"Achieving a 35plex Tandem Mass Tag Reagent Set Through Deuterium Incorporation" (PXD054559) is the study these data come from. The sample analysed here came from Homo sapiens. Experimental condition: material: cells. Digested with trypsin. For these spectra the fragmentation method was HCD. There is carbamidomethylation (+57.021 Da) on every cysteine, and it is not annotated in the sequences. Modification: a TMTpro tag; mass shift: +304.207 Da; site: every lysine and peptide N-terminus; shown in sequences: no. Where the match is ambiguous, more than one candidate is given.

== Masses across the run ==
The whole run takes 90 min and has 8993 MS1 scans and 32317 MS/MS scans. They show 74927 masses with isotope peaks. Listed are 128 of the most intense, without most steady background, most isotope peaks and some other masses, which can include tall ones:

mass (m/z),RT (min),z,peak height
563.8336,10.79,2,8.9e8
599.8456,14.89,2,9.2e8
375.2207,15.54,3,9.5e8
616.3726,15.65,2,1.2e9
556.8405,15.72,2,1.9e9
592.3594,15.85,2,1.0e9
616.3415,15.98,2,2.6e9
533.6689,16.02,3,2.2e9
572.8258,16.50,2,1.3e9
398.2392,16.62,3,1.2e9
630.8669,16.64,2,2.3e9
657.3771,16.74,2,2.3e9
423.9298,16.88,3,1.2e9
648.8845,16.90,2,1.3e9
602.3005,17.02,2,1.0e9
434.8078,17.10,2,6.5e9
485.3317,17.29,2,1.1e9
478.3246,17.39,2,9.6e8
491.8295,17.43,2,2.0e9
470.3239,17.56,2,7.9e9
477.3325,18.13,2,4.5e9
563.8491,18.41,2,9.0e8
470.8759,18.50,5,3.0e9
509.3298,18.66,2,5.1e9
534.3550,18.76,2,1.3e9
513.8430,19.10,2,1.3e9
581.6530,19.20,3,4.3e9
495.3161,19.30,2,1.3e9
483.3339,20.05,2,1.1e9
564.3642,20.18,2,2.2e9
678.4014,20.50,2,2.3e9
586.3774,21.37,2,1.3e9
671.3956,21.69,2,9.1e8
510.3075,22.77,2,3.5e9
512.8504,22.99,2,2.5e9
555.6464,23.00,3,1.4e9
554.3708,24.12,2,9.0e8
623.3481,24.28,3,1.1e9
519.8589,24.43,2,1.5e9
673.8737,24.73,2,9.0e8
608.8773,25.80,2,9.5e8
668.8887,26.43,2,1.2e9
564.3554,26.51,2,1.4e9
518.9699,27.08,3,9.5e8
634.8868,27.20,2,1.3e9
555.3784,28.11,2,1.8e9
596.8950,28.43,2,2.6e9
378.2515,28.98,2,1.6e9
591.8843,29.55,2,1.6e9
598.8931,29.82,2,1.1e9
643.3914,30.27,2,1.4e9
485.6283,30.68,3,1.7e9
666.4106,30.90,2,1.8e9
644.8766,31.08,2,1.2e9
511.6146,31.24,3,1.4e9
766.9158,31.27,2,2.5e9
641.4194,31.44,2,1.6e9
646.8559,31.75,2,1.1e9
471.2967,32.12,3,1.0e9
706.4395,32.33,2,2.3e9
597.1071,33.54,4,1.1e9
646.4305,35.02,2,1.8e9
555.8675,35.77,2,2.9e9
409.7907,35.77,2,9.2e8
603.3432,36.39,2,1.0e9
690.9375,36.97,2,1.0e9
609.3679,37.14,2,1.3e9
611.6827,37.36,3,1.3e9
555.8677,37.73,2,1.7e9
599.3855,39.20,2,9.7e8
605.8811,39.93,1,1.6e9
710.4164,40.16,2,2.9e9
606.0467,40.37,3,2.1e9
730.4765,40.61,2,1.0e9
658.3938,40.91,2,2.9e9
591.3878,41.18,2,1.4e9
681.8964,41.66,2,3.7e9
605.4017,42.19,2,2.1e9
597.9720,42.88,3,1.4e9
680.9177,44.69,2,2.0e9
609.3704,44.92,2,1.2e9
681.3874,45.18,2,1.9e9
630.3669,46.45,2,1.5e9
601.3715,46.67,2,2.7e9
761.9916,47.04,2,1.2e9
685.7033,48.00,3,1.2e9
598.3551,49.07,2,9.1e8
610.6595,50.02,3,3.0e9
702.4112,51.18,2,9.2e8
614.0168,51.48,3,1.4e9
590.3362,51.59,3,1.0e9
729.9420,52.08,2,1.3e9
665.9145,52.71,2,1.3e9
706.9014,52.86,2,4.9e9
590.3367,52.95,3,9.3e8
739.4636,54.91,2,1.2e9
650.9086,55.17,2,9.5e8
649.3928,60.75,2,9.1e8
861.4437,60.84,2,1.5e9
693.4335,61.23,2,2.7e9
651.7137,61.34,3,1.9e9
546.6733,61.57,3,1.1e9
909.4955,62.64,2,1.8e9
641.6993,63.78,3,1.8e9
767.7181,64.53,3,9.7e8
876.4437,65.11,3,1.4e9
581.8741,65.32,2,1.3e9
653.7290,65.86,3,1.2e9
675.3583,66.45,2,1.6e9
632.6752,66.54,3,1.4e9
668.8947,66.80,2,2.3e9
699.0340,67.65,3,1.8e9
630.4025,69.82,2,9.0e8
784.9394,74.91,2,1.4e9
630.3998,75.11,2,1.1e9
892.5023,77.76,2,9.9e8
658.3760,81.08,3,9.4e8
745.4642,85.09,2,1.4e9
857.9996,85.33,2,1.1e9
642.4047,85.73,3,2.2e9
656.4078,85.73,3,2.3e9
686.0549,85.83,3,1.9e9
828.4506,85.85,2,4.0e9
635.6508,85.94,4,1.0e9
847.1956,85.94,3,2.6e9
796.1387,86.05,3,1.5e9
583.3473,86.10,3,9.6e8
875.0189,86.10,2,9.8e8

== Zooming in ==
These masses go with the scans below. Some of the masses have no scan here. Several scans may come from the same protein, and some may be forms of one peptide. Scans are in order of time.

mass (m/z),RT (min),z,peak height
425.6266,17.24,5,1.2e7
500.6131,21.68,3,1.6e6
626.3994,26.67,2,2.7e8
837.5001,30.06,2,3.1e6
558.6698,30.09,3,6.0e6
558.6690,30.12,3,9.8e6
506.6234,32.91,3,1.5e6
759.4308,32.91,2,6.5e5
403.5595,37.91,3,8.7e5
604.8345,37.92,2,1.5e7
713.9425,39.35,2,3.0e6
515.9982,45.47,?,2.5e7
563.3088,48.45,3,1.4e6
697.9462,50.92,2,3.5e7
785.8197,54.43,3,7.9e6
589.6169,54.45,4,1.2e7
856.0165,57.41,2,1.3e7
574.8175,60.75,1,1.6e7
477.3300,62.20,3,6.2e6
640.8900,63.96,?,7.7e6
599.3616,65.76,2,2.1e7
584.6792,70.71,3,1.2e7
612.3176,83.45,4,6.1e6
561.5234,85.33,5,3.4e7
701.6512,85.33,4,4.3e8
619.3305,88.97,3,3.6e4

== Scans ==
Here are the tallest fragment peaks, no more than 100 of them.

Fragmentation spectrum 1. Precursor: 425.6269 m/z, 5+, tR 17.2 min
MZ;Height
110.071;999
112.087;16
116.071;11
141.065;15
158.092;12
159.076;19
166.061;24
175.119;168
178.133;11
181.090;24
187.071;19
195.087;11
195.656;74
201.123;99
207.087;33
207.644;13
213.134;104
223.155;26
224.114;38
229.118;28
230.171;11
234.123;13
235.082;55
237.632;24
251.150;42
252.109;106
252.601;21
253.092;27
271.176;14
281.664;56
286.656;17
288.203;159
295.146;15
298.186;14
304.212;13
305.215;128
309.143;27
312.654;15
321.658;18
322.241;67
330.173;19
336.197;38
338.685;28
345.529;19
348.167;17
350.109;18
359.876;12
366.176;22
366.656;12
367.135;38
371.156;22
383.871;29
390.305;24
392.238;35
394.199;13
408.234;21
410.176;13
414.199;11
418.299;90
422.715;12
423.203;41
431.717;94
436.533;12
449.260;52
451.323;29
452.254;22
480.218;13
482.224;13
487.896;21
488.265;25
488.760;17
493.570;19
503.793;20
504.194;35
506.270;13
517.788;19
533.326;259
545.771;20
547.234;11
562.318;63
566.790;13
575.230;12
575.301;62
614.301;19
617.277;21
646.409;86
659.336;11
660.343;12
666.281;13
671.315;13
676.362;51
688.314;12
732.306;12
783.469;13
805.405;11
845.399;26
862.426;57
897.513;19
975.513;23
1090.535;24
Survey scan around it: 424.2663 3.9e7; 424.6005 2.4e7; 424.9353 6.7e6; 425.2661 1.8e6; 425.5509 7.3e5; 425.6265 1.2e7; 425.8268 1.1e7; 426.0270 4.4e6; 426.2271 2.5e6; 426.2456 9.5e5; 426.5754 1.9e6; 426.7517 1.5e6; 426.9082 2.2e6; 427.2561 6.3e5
Ion assignments: 110.07 [imm(H)], 112.09 [imm(R-NH3)], 158.09 [y1-NH3], 159.08 [internal GE-CO], 175.12 [y1], 187.07 [internal GE], 201.12 [internal DL-CO], 213.13 [y3++], 223.16 [internal LH-CO], 224.11 [internal HN-CO], 229.12 [internal DL], 251.15 [internal LH], 252.11 [internal HN], 253.09 [internal HD], 271.18 [y2-NH3], 281.66 [y4++], 288.20 [y2], 305.22 [cleaved tag], 330.17 [y5-NH3++], 338.69 [y5++], 345.53 [b6+++], 366.18 [internal DLH], 367.14 [internal NHD], 383.87 [b7+++], 390.31 [a1], 392.24 [b4++], 394.20 [y6-H2O++], 408.23 [y3-NH3], 414.20 [internal LGEN], 418.30 [b1], 422.72 [y7-H2O++], 423.20 [y7-NH3++], 431.72 [y7++], 449.26 [b5++], 480.22 [internal DLHN], 488.27 [y8++], 493.57 [y12+++], 504.19 [internal HNHD], 517.79 [b6++], 533.33 [b2], 545.77 [y9++], 562.32 [y4], 566.79 [b7-NH3++], 575.30 [b7++], 614.30 [y10++], 646.41 [b3], 659.34 [y5-NH3], 671.32 [y11++], 676.36 [y5], 783.47 [b4], 805.41 [y6], 845.40 [y7-NH3], 862.43 [y7], 897.51 [b5], 975.51 [y8], 1090.54 [y9]
Candidates:
1) IDLHNHDLGENHHLR: 99%
From: Polypyrimidine tract-binding protein 1 (PTBP1, P26599)

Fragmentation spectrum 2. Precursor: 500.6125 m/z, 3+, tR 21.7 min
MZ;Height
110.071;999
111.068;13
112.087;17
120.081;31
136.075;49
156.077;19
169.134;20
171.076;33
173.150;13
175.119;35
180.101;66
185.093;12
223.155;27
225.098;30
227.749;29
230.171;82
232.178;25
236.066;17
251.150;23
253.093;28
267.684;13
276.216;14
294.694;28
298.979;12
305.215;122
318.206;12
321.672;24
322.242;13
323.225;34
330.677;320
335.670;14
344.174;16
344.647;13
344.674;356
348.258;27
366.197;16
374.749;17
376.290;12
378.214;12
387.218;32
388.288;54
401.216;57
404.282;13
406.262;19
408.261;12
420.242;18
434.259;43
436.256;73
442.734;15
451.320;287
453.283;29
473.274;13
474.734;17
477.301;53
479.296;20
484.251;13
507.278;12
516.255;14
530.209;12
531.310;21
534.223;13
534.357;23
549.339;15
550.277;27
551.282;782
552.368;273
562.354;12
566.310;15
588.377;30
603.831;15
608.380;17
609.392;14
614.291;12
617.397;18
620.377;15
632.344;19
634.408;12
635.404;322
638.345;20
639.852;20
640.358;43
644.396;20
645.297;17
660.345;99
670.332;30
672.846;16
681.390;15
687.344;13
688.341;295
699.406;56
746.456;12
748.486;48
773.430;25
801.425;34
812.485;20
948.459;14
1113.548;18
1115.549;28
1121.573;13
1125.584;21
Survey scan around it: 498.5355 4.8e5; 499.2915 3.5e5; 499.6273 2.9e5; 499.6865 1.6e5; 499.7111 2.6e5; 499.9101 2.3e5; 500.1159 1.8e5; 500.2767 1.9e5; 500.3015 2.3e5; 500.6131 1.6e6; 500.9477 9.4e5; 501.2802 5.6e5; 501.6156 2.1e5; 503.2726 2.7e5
Ion assignments: 110.07 [imm(H)], 223.16 [internal HL-CO], 225.10 [internal DH-CO], 251.15 [internal HL], 253.09 [internal DH], 267.68 [y2-H2O++], 305.22 [cleaved tag], 335.67 [b3-H2O++], 344.67 [b3++], 401.22 [b4++], 408.26 [a1], 436.26 [b1], 451.32 [y1], 474.73 [b5++], 516.26 [b6-H2O++], 534.36 [y2-H2O], 551.28 [b2], 552.37 [y2], 635.40 [y3-CH4SO], 660.35 [a3], 670.33 [b3-H2O], 681.39 [y3-H2O], 688.34 [b3], 699.41 [y3], 748.49 [y4-CH4SO], 773.43 [a4], 801.43 [b4], 812.49 [y4], 948.46 [b5]
Candidates:
1) MDHLM[Oxidation]TK: 99%
From: FK506-binding protein 15 (FKBP15, Q5T1M5)

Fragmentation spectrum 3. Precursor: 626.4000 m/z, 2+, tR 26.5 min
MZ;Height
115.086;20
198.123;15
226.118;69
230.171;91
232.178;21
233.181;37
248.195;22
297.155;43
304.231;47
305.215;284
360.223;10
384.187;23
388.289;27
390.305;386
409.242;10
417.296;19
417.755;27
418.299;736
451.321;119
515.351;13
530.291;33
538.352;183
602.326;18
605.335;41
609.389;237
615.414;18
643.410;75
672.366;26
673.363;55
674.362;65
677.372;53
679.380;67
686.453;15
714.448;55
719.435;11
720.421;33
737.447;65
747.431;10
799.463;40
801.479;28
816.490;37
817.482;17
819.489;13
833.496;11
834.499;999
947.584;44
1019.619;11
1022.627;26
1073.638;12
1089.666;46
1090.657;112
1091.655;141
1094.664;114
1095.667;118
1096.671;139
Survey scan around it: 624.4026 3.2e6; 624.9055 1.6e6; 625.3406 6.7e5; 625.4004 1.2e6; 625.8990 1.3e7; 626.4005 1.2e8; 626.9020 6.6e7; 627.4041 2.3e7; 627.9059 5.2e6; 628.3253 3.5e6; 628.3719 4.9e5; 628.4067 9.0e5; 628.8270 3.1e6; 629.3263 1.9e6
Ion assignments: 226.12 [internal GAP], 297.16 [internal GAPA], 305.22 [cleaved tag], 390.31 [a1], 409.24 [y6-NH3++], 417.76 [y6++], 418.30 [b1], 451.32 [y1], 538.35 [y2], 609.39 [y3], 615.41 [a4], 643.41 [b4], 686.45 [a5], 714.45 [b5], 801.48 [b6], 816.49 [y6-H2O], 817.48 [y6-NH3], 834.50 [y6]
Candidates:
1) LGAPASK: 50%
From: Chromobox protein homolog 2 (CBX2, Q14781) (or a close relative), if the peptide is right

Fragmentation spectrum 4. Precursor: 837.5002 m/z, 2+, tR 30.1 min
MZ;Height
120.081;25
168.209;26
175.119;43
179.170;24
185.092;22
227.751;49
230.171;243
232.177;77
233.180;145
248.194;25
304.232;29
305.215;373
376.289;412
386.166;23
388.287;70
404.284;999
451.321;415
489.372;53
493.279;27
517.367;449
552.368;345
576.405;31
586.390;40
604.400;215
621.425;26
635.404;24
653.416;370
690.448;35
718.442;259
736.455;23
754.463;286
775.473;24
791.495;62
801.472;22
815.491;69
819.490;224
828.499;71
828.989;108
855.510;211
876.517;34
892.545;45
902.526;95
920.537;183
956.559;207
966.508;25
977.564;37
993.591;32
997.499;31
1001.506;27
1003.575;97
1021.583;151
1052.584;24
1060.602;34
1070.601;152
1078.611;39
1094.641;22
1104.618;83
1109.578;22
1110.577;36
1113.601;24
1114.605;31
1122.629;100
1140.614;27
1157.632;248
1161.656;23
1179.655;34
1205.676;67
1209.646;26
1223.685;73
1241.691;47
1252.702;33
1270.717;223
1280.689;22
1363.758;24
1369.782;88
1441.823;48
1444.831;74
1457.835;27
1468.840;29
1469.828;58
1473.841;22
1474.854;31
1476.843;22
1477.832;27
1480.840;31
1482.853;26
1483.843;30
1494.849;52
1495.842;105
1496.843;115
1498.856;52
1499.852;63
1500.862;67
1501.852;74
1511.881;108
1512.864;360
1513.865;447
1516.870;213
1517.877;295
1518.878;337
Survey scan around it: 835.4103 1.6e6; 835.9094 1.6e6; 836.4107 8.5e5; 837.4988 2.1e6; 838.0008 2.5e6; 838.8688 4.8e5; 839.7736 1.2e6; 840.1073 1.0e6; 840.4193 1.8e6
Ion assignments: 305.22 [cleaved tag], 376.29 [a1], 404.28 [b1], 451.32 [y1], 489.37 [a2], 517.37 [b2], 552.37 [y2], 576.41 [a3], 586.39 [b3-H2O], 604.40 [b3], 635.40 [y3-H2O], 653.42 [y3], 690.45 [a4], 718.44 [b4], 736.46 [y4-H2O], 754.46 [y4], 791.50 [a5], 801.47 [b5-H2O], 819.49 [b5], 828.50 [prec-H2O++], 828.99 [prec-NH3++], 855.51 [y5], 892.55 [a6], 902.53 [b6-H2O], 920.54 [b6], 956.56 [y6], 993.59 [a7], 1003.58 [b7-H2O], 1021.58 [b7], 1052.58 [y7-H2O], 1070.60 [y7], 1094.64 [a8], 1104.62 [b8-H2O], 1122.63 [b8], 1140.61 [y8-NH3], 1157.63 [y8], 1205.68 [b9-H2O], 1223.69 [b9], 1252.70 [y9-H2O], 1270.72 [y9]
Candidates:
1) VLSNTTTTTK: 99%
From: NBAS subunit of NRZ tethering complex (NBAS, A2RRP1)

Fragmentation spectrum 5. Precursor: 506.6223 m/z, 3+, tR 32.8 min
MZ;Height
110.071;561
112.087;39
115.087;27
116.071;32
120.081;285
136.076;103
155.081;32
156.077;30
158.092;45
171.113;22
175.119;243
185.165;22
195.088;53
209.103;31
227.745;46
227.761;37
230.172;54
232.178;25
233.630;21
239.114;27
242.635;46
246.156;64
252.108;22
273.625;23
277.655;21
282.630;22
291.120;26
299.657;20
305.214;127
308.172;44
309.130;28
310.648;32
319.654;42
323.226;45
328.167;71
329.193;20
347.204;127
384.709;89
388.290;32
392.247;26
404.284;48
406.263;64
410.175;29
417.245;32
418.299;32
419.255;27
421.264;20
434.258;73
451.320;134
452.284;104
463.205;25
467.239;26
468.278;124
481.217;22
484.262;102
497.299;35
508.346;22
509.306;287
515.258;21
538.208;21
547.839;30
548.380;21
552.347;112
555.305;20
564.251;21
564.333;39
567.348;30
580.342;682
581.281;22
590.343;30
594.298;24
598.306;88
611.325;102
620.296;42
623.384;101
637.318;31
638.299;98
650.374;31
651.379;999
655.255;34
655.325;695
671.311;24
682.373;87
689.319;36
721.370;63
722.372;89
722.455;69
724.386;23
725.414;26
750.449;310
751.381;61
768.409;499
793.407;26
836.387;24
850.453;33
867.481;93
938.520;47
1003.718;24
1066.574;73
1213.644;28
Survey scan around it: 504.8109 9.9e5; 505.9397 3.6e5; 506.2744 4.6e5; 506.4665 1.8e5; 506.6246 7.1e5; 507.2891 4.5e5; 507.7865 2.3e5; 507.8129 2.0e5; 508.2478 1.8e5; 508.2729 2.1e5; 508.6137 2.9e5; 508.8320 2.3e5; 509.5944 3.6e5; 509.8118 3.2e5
Ion assignments: 110.07 [imm(H)], 112.09 [imm(R-NH3)], 120.08 [imm(F)], 158.09 [y1-NH3], 171.11 [internal AV], 175.12 [y1], 233.63 [y4-H2O++], 239.11 [internal HT], 242.64 [y4++], 246.16 [y2], 252.11 [internal NH], 299.66 [y5++], 305.21 [cleaved tag], 309.13 [internal GNH], 319.65 [y6-NH3++], 328.17 [y6++], 329.19 [y3-H2O], 347.20 [y3], 384.71 [y7++], 410.18 [internal GNHT], 452.28 [b1], 467.24 [y4-NH3], 484.26 [y4], 509.31 [b2], 552.35 [a3], 580.34 [b3], 581.28 [y5-NH3], 598.31 [y5], 623.38 [a4], 637.32 [y6-H2O], 638.30 [y6-NH3], 651.38 [b4], 655.33 [y6], 722.46 [a5], 750.45 [b5], 751.38 [y7-NH3], 768.41 [y7], 850.45 [y8-NH3], 867.48 [y8], 938.52 [y9], 1066.57 [y11]
Candidates:
1) FGAAVLGNHTAR: 99%
From: FK506-binding protein 15 (FKBP15, Q5T1M5)

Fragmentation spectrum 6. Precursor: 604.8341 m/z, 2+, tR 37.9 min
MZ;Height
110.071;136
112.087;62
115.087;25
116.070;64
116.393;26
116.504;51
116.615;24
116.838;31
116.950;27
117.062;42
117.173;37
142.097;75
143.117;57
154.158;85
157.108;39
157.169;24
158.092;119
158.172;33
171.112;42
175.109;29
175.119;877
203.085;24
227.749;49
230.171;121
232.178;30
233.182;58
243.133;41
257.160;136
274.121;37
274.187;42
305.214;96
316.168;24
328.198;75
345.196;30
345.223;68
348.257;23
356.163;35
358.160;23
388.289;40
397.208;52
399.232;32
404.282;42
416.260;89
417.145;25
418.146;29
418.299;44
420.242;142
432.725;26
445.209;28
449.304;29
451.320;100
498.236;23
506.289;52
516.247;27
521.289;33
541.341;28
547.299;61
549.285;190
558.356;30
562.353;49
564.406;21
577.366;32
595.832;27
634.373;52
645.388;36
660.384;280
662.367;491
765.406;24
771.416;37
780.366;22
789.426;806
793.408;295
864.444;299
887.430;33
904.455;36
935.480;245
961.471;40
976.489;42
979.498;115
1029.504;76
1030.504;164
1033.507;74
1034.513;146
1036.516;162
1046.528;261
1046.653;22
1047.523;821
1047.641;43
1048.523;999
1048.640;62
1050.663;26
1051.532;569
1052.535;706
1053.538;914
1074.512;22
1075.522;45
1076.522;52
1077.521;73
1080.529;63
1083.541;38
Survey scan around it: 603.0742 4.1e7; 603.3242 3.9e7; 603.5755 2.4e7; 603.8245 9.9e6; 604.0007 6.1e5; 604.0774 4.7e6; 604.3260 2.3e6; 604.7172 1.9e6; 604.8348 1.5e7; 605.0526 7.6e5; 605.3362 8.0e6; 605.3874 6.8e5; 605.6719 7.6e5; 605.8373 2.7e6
Ion assignments: 112.09 [imm(R-NH3)], 157.11 [y1-H2O], 158.09 [y1-NH3], 175.12 [y1], 257.16 [y2-NH3], 274.12 [internal MAA], 274.19 [y2], 305.21 [cleaved tag], 316.17 [internal LMA], 328.20 [y3-NH3], 345.22 [y3], 399.23 [y4-NH3], 416.26 [y4], 420.24 [b1], 445.21 [internal ELMA], 521.29 [a2], 547.30 [y5], 549.29 [b2], 595.83 [prec-H2O++], 634.37 [a3], 660.38 [y6], 662.37 [b3], 771.42 [y7-H2O], 789.43 [y7], 793.41 [b4], 864.44 [b5], 935.48 [b6]
Candidates:
1) DELMAAVR: 99%
From: 26S proteasome non-ATPase regulatory subunit 6 (PSMD6, Q15008)

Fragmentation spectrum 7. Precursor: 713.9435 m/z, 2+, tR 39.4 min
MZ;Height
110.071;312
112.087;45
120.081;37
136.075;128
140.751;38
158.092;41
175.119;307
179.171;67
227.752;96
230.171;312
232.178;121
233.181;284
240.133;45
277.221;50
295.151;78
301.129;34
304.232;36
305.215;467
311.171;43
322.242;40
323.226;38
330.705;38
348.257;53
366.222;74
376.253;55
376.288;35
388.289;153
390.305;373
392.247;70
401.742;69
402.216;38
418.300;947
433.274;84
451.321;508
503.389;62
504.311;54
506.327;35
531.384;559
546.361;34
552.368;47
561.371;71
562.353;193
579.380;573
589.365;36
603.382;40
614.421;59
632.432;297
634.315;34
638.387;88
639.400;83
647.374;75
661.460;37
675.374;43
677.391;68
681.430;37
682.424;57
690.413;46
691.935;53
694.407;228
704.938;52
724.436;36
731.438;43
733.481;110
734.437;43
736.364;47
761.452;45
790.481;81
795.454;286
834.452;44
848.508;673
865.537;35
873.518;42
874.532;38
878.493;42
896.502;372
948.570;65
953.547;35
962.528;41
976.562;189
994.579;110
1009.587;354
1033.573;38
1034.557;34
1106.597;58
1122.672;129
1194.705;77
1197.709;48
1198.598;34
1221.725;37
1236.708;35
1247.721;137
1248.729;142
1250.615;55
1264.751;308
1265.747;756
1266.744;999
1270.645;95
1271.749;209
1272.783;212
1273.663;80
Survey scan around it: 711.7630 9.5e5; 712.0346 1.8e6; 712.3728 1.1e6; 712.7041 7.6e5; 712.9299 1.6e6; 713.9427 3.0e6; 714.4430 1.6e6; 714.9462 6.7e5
Ion assignments: 305.22 [cleaved tag], 390.31 [a1], 418.30 [b1], 451.32 [y1], 503.39 [a2], 531.38 [b2], 561.37 [y2-H2O], 562.35 [y2-NH3], 579.38 [y2], 614.42 [b3-H2O], 632.43 [b3], 694.41 [y3], 704.94 [prec-H2O++], 733.48 [b4], 795.45 [y4], 848.51 [b5], 878.49 [y5-H2O], 896.50 [y5], 948.57 [a6], 976.56 [b6], 1009.59 [y6]
Candidates:
1) LLTTDQK: 99%
From: DNA damage-binding protein 2 (DDB2, Q92466)

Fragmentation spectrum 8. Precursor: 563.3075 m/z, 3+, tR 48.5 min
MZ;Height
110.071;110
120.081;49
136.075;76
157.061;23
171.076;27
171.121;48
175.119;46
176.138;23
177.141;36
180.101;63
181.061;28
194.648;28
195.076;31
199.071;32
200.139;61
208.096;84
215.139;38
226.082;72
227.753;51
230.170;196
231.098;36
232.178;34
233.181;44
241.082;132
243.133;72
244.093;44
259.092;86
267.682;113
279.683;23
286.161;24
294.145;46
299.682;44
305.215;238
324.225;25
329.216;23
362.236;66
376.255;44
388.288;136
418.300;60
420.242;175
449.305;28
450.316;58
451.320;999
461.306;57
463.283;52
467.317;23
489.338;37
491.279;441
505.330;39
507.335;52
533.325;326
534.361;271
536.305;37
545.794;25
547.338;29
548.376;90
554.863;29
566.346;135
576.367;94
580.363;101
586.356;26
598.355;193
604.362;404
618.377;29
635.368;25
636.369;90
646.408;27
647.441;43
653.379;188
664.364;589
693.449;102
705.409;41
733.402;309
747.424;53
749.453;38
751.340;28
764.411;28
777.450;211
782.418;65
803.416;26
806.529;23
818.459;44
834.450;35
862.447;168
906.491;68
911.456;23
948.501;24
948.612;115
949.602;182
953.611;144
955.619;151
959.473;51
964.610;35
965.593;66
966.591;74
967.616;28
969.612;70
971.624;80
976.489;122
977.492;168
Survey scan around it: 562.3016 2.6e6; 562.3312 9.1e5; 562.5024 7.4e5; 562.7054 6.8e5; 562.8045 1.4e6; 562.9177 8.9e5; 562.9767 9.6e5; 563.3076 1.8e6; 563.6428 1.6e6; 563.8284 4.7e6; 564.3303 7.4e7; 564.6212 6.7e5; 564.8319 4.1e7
Ion assignments: 305.22 [cleaved tag], 420.24 [b1], 451.32 [y1], 505.33 [a2], 533.33 [b2], 566.35 [y2], 635.37 [y3-H2O], 636.37 [a3], 653.38 [y3], 664.36 [b3], 749.45 [a4], 764.41 [y4-H2O], 777.45 [b4], 782.42 [y4], 906.49 [b5], 911.46 [y5]
Candidates:
1) DLMLEESDK: 99%
From: DnaJ homolog subfamily C member 12 (DNAJC12, Q9UKB3)

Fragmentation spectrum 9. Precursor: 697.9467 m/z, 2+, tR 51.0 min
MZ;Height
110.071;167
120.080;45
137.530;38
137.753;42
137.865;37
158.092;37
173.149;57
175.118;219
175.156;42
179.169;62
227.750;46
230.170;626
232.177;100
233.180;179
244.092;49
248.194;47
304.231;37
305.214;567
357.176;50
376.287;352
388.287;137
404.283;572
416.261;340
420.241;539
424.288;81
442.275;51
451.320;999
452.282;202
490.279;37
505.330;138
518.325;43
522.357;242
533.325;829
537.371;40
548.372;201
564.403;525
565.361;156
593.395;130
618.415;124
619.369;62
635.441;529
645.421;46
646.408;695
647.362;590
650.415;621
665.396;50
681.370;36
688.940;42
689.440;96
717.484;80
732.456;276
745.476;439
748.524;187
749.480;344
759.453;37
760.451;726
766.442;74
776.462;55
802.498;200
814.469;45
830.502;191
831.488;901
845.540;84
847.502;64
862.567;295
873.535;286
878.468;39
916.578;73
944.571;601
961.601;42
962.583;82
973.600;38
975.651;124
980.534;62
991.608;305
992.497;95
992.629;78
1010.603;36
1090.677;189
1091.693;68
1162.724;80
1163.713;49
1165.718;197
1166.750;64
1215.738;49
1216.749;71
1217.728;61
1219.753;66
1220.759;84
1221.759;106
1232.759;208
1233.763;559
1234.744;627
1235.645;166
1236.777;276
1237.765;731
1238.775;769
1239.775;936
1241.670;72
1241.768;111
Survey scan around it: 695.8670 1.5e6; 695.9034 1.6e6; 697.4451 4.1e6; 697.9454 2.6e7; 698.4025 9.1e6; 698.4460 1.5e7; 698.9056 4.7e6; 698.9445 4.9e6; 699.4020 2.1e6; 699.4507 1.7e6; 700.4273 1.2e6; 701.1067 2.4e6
Ion assignments: 305.21 [cleaved tag], 420.24 [b1], 451.32 [y1], 505.33 [a2], 522.36 [y2], 533.33 [b2], 593.40 [y3], 618.42 [a3], 646.41 [b3], 650.42 [y4], 688.94 [prec-H2O++], 689.44 [prec-NH3++], 717.48 [a4], 732.46 [y5-NH3], 745.48 [b4], 749.48 [y5], 802.50 [b5], 845.54 [y6-NH3], 862.57 [y6], 873.54 [b6], 916.58 [a7], 944.57 [b7], 975.65 [y7]
Candidates:
1) DLLVGAAK: 55%
2) DLINLAK: 15%
From: Chromodomain-helicase-DNA-binding protein 7 (CHD7, Q9P2D1), if the peptide is right

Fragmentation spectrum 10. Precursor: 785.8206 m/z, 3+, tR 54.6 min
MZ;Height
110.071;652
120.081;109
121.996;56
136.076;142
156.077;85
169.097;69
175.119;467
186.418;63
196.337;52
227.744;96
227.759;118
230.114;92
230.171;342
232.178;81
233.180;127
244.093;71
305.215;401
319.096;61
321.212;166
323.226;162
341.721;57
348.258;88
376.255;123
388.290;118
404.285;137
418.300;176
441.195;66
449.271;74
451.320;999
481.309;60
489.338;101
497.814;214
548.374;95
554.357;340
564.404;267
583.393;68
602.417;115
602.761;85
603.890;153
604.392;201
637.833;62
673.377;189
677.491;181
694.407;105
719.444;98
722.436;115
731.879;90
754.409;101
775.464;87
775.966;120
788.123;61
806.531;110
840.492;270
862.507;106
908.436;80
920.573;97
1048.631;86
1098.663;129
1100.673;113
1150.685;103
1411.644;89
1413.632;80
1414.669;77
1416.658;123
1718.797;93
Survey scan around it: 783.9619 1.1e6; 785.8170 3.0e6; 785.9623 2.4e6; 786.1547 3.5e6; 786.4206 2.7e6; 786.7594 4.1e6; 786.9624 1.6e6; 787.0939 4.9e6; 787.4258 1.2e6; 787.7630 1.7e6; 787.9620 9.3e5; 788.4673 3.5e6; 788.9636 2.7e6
Ion assignments: 305.22 [cleaved tag], 451.32 [y1], 497.81 [b3++], 554.36 [b4++], 564.40 [y2], 603.89 [b5++], 604.39 [b5++ isotope], 677.49 [y3], 775.46 [b8++], 775.97 [b8++ isotope], 806.53 [y4], 920.57 [y5], 1048.63 [y6]
Candidates:
1) KQELVTQNELLK: 99%
From: TNFAIP3-interacting protein 1 (TNIP1, Q15025)

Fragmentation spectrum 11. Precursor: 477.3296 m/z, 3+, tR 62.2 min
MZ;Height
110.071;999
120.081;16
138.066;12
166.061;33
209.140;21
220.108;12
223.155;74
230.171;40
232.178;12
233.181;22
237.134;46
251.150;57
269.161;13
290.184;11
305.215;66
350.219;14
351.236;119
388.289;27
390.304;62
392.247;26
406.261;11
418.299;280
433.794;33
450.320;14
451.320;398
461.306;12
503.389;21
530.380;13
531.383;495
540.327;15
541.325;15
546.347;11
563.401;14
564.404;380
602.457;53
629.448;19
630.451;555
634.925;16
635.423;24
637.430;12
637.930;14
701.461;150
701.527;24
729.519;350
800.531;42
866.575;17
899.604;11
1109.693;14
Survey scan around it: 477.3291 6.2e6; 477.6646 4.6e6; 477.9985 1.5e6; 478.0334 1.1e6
Ion assignments: 110.07 [imm(H)], 209.14 [internal VH-CO], 223.16 [internal HL-CO], 237.13 [internal VH], 251.15 [internal HL], 305.22 [cleaved tag], 350.22 [internal VHL], 351.24 [y3++], 390.30 [a1], 418.30 [b1], 433.79 [b5++], 451.32 [y1], 503.39 [a2], 531.38 [b2], 564.40 [y2], 602.46 [a3], 630.45 [b3], 701.46 [y3], 701.53 [a4], 729.52 [b4], 800.53 [y4], 866.58 [b5], 899.60 [y5]
Candidates:
1) ILVVHLK: 99%
From: Ubiquitin carboxyl-terminal hydrolase 4 (USP4, Q13107)

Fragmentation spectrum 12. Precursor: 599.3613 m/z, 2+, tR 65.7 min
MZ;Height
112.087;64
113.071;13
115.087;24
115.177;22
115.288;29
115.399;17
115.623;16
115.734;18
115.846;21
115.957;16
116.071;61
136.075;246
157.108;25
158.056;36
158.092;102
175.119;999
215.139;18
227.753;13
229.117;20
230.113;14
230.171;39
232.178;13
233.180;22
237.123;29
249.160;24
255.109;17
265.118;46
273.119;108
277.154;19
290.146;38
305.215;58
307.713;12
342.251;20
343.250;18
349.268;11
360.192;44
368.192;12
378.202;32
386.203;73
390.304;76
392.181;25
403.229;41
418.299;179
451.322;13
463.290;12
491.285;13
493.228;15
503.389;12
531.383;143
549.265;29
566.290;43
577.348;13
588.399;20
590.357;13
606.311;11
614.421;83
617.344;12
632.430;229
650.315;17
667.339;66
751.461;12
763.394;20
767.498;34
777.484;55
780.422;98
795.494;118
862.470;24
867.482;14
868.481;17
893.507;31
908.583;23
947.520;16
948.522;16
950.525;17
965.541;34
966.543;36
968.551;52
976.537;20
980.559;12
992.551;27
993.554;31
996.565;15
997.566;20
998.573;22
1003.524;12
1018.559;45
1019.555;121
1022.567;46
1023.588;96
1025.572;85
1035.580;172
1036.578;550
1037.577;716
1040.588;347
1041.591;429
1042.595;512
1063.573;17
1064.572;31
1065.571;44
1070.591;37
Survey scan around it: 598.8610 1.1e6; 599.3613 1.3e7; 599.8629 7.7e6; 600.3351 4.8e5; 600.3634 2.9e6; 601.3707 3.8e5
Ion assignments: 112.09 [imm(R-NH3)], 136.08 [imm(Y)], 157.11 [y1-H2O], 158.09 [y1-NH3], 175.12 [y1], 273.12 [y2-NH3], 290.15 [y2], 305.22 [cleaved tag], 360.19 [internal LTY-H2O], 378.20 [internal LTY], 386.20 [y3-NH3], 390.30 [a1], 392.18 [internal YLD], 403.23 [y3], 418.30 [b1], 491.29 [internal LTYL], 493.23 [internal TYLD], 503.39 [a2], 531.38 [b2], 549.27 [y4-NH3], 566.29 [y4], 590.36 [prec-H2O++], 614.42 [b3-H2O], 632.43 [b3], 650.32 [y5-NH3], 667.34 [y5], 763.39 [y6-NH3], 767.50 [a4], 777.48 [b4-H2O], 780.42 [y6], 795.49 [b4], 908.58 [b5]
Candidates:
1) LLTYLDR: 99%
From: NBAS subunit of NRZ tethering complex (NBAS, A2RRP1)

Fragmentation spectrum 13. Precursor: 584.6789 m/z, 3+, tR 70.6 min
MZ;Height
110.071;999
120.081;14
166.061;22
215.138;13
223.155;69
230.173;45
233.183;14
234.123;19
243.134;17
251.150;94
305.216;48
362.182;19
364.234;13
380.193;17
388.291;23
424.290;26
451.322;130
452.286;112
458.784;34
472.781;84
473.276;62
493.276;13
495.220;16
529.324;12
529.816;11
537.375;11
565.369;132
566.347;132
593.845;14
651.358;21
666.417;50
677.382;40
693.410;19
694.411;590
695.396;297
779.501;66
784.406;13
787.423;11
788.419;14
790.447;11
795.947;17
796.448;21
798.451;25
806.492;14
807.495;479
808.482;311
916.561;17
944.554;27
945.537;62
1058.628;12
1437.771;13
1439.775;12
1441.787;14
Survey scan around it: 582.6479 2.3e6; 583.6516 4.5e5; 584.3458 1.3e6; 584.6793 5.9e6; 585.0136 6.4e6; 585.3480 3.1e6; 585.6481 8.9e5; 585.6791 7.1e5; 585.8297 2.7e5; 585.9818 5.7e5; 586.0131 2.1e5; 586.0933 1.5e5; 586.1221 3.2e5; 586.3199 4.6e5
Ion assignments: 110.07 [imm(H)], 120.08 [imm(F)], 215.14 [internal LE-CO], 223.16 [internal LH-CO], 243.13 [internal LE], 251.15 [internal LH], 305.22 [cleaved tag], 362.18 [internal ELH-H2O], 364.23 [internal LHL], 380.19 [internal ELH], 424.29 [a1], 451.32 [y1], 452.29 [b1], 472.78 [b5++], 473.28 [y5++], 493.28 [internal LELH], 495.22 [internal HLED], 529.32 [b6++], 529.82 [y6++], 537.38 [a2], 565.37 [b2], 566.35 [y2], 593.85 [b7++], 651.36 [b8++], 666.42 [a3], 677.38 [y3-H2O], 694.41 [b3], 695.40 [y3], 779.50 [a4], 807.50 [b4], 808.48 [y4], 916.56 [a5], 944.55 [b5], 945.54 [y5], 1058.63 [y6]
Candidates:
1) FLELHLEDK: 99%
From: Diphthine--ammonia ligase (DPH6, Q7L8W6)

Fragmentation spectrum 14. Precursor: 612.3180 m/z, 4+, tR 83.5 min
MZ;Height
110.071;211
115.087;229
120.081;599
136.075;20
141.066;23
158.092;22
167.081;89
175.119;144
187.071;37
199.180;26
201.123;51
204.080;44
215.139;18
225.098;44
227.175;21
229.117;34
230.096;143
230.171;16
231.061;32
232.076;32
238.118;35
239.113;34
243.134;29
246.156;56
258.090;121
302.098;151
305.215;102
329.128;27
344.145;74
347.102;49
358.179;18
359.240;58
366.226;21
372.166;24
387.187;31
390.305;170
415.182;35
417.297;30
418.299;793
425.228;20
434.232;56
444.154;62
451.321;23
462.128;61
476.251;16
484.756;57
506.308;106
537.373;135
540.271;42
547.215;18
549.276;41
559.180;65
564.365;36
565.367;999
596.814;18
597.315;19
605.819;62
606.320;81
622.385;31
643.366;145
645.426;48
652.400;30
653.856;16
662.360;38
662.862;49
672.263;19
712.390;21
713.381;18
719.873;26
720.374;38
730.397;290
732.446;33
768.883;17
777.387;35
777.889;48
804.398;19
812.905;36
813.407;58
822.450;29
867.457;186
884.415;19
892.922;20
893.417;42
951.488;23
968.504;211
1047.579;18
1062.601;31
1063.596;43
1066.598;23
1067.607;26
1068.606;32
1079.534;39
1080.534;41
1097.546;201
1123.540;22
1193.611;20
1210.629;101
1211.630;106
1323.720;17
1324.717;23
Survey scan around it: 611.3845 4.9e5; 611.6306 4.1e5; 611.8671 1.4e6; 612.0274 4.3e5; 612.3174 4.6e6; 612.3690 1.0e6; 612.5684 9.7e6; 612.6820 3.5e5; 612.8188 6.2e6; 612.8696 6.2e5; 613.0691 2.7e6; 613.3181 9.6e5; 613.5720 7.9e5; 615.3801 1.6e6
Ion assignments: 110.07 [imm(H)], 120.08 [imm(F)], 158.09 [y1-NH3], 175.12 [y1], 187.07 [internal AD], 199.18 [internal LL-CO], 201.12 [internal DL-CO], 204.08 [internal CA-CO], 215.14 [internal LE-CO], 225.10 [internal HS], 227.18 [internal LL], 229.12 [internal DL], 230.10 [internal PC-CO], 231.06 [internal DD], 232.08 [internal CA], 239.11 [internal TH], 243.13 [internal LE], 246.16 [y2], 258.09 [internal PC], 302.10 [internal ADD], 305.22 [cleaved tag], 329.13 [internal PCA], 344.15 [internal DDL], 347.10 [internal CAD], 359.24 [y3], 372.17 [internal SHF], 390.31 [a1], 415.18 [internal ADDL], 418.30 [b1], 425.23 [y7-H2O++], 434.23 [y7++], 444.15 [internal PCAD], 462.13 [internal CADD], 484.76 [y8++], 506.31 [y4], 537.37 [a2], 540.27 [y9-H2O++], 549.28 [y9++], 559.18 [internal PCADD], 565.37 [b2], 596.81 [y10-H2O++], 597.32 [y10-H2O++ isotope], 605.82 [y10++], 606.32 [y10++ isotope], 643.37 [y5], 662.36 [y11++], 662.86 [y11++ isotope], 672.26 [internal PCADDL], 712.39 [y6-H2O], 719.87 [y12++], 720.37 [y12++ isotope], 730.40 [y6], 777.39 [y13++], 777.89 [y13++ isotope], 804.40 [y14-NH3++], 812.91 [y14++], 813.41 [y14++ isotope], 822.45 [b4], 867.46 [y7], 884.42 [y15-NH3++], 892.92 [y15++], 893.42 [y15++ isotope], 968.50 [y8], 1079.53 [y9-H2O], 1080.53 [y9-H2O isotope], 1097.55 [y9], 1123.54 [b7], 1193.61 [y10-NH3], 1210.63 [y10], 1211.63 [y10 isotope], 1323.72 [y11], 1324.72 [y11 isotope]
Candidates:
1) LFPCADDLLETHSHFLAR: 99%
From: Rho guanine nucleotide exchange factor 18 (ARHGEF18, Q6ZSZ5)

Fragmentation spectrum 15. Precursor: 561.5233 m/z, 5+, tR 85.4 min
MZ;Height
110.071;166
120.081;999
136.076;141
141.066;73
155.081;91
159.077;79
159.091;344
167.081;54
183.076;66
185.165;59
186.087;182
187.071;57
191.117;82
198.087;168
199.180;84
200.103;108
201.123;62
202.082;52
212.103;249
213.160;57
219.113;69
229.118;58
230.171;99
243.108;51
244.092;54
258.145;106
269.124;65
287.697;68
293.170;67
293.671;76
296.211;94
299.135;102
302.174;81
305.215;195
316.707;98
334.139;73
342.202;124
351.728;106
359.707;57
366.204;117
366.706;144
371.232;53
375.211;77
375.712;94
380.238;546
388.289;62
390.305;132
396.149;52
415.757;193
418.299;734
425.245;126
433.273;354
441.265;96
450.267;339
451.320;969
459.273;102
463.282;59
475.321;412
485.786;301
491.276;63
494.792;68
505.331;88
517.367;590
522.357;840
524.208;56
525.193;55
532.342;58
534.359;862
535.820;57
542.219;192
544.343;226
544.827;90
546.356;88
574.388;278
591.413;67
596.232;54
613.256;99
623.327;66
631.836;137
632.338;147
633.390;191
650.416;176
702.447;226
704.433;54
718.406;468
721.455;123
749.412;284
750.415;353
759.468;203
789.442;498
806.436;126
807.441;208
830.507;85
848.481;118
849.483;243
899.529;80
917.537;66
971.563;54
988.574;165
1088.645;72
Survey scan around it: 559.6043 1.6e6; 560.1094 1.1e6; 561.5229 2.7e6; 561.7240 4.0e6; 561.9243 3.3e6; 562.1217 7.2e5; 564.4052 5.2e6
Ion assignments: 202.08 [internal SGG], 243.11 [internal GQG], 244.09 [internal GGE], 258.15 [internal SAV], 299.14 [internal PNS], 305.22 [cleaved tag], 342.20 [internal LLD], 390.31 [a1], 418.30 [b1], 451.32 [y1], 505.33 [y2-NH3], 517.37 [b2], 522.36 [y2], 542.22 [internal PNSGGE], 574.39 [b3], 623.33 [y10-NH3++], 631.84 [y10++], 632.34 [y10++ isotope], 633.39 [y3-NH3], 650.42 [y3], 702.45 [b4], 704.43 [y4-NH3], 721.46 [y4], 759.47 [b5], 830.51 [b6], 899.53 [b7-H2O], 917.54 [b7], 988.57 [b8]
Candidates:
1) LVGQGASAVLLDLPNSGGEAQAK: 99%
From: 3-hydroxyacyl-CoA dehydrogenase type-2 (HSD17B10, Q99714)

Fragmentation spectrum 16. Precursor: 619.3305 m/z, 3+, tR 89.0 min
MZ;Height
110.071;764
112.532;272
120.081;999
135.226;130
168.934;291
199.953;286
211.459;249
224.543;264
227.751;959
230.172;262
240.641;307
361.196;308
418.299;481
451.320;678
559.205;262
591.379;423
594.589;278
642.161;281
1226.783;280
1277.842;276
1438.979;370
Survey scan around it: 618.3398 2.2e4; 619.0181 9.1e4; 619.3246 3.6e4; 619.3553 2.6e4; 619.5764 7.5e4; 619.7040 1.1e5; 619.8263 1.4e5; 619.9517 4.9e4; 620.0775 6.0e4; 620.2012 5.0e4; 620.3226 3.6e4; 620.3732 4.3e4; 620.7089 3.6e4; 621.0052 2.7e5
Ion assignments: -
Candidates: unassigned

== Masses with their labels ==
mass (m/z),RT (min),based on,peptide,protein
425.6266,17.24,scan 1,IDLHNHDLGENHHLR,PTBP1
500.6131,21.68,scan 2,MDHLM[Oxidation]TK,FKBP15
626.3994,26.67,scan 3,LGAPASK (uncertain),"CBX2 (or a close relative), if the peptide is right"
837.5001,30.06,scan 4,VLSNTTTTTK,NBAS
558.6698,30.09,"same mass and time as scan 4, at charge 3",VLSNTTTTTK,NBAS
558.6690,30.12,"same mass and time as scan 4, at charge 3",VLSNTTTTTK,NBAS
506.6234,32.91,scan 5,FGAAVLGNHTAR,FKBP15
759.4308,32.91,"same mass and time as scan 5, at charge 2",FGAAVLGNHTAR,FKBP15
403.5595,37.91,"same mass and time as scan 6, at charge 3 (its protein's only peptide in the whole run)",DELMAAVR,PSMD6 (rests on one peptide)
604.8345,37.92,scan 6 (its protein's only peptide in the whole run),DELMAAVR,PSMD6 (rests on one peptide)
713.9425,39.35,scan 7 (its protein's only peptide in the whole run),LLTTDQK,DDB2 (rests on one peptide)
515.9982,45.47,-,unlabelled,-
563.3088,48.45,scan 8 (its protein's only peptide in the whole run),DLMLEESDK,DNAJC12 (rests on one peptide)
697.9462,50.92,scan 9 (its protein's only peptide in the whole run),DLLVGAAK (uncertain),"CHD7, if the peptide is right (rests on one peptide)"
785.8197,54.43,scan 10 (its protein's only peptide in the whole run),KQELVTQNELLK,TNIP1 (rests on one peptide)
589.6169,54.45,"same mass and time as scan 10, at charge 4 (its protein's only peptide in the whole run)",KQELVTQNELLK,TNIP1 (rests on one peptide)
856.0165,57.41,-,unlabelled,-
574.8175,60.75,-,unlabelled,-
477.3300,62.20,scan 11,ILVVHLK,USP4
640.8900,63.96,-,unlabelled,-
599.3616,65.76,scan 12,LLTYLDR,NBAS
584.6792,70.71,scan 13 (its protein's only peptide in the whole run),FLELHLEDK,DPH6 (rests on one peptide)
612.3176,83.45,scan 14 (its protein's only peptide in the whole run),LFPCADDLLETHSHFLAR,ARHGEF18 (rests on one peptide)
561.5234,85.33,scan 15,LVGQGASAVLLDLPNSGGEAQAK,HSD17B10
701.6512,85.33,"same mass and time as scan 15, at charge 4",LVGQGASAVLLDLPNSGGEAQAK,HSD17B10
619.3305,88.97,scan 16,unlabelled,-

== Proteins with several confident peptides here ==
- Scans 2 and 5: 2 peptides of FK506-binding protein 15 (FKBP15, Q5T1M5). These scans cover residues 96-107 and 530-536 of its 1219 residues.
- Scans 4 and 12: 2 peptides of NBAS subunit of NRZ tethering complex (NBAS, A2RRP1). These scans cover residues 688-694 and 1417-1426 of its 2371 residues.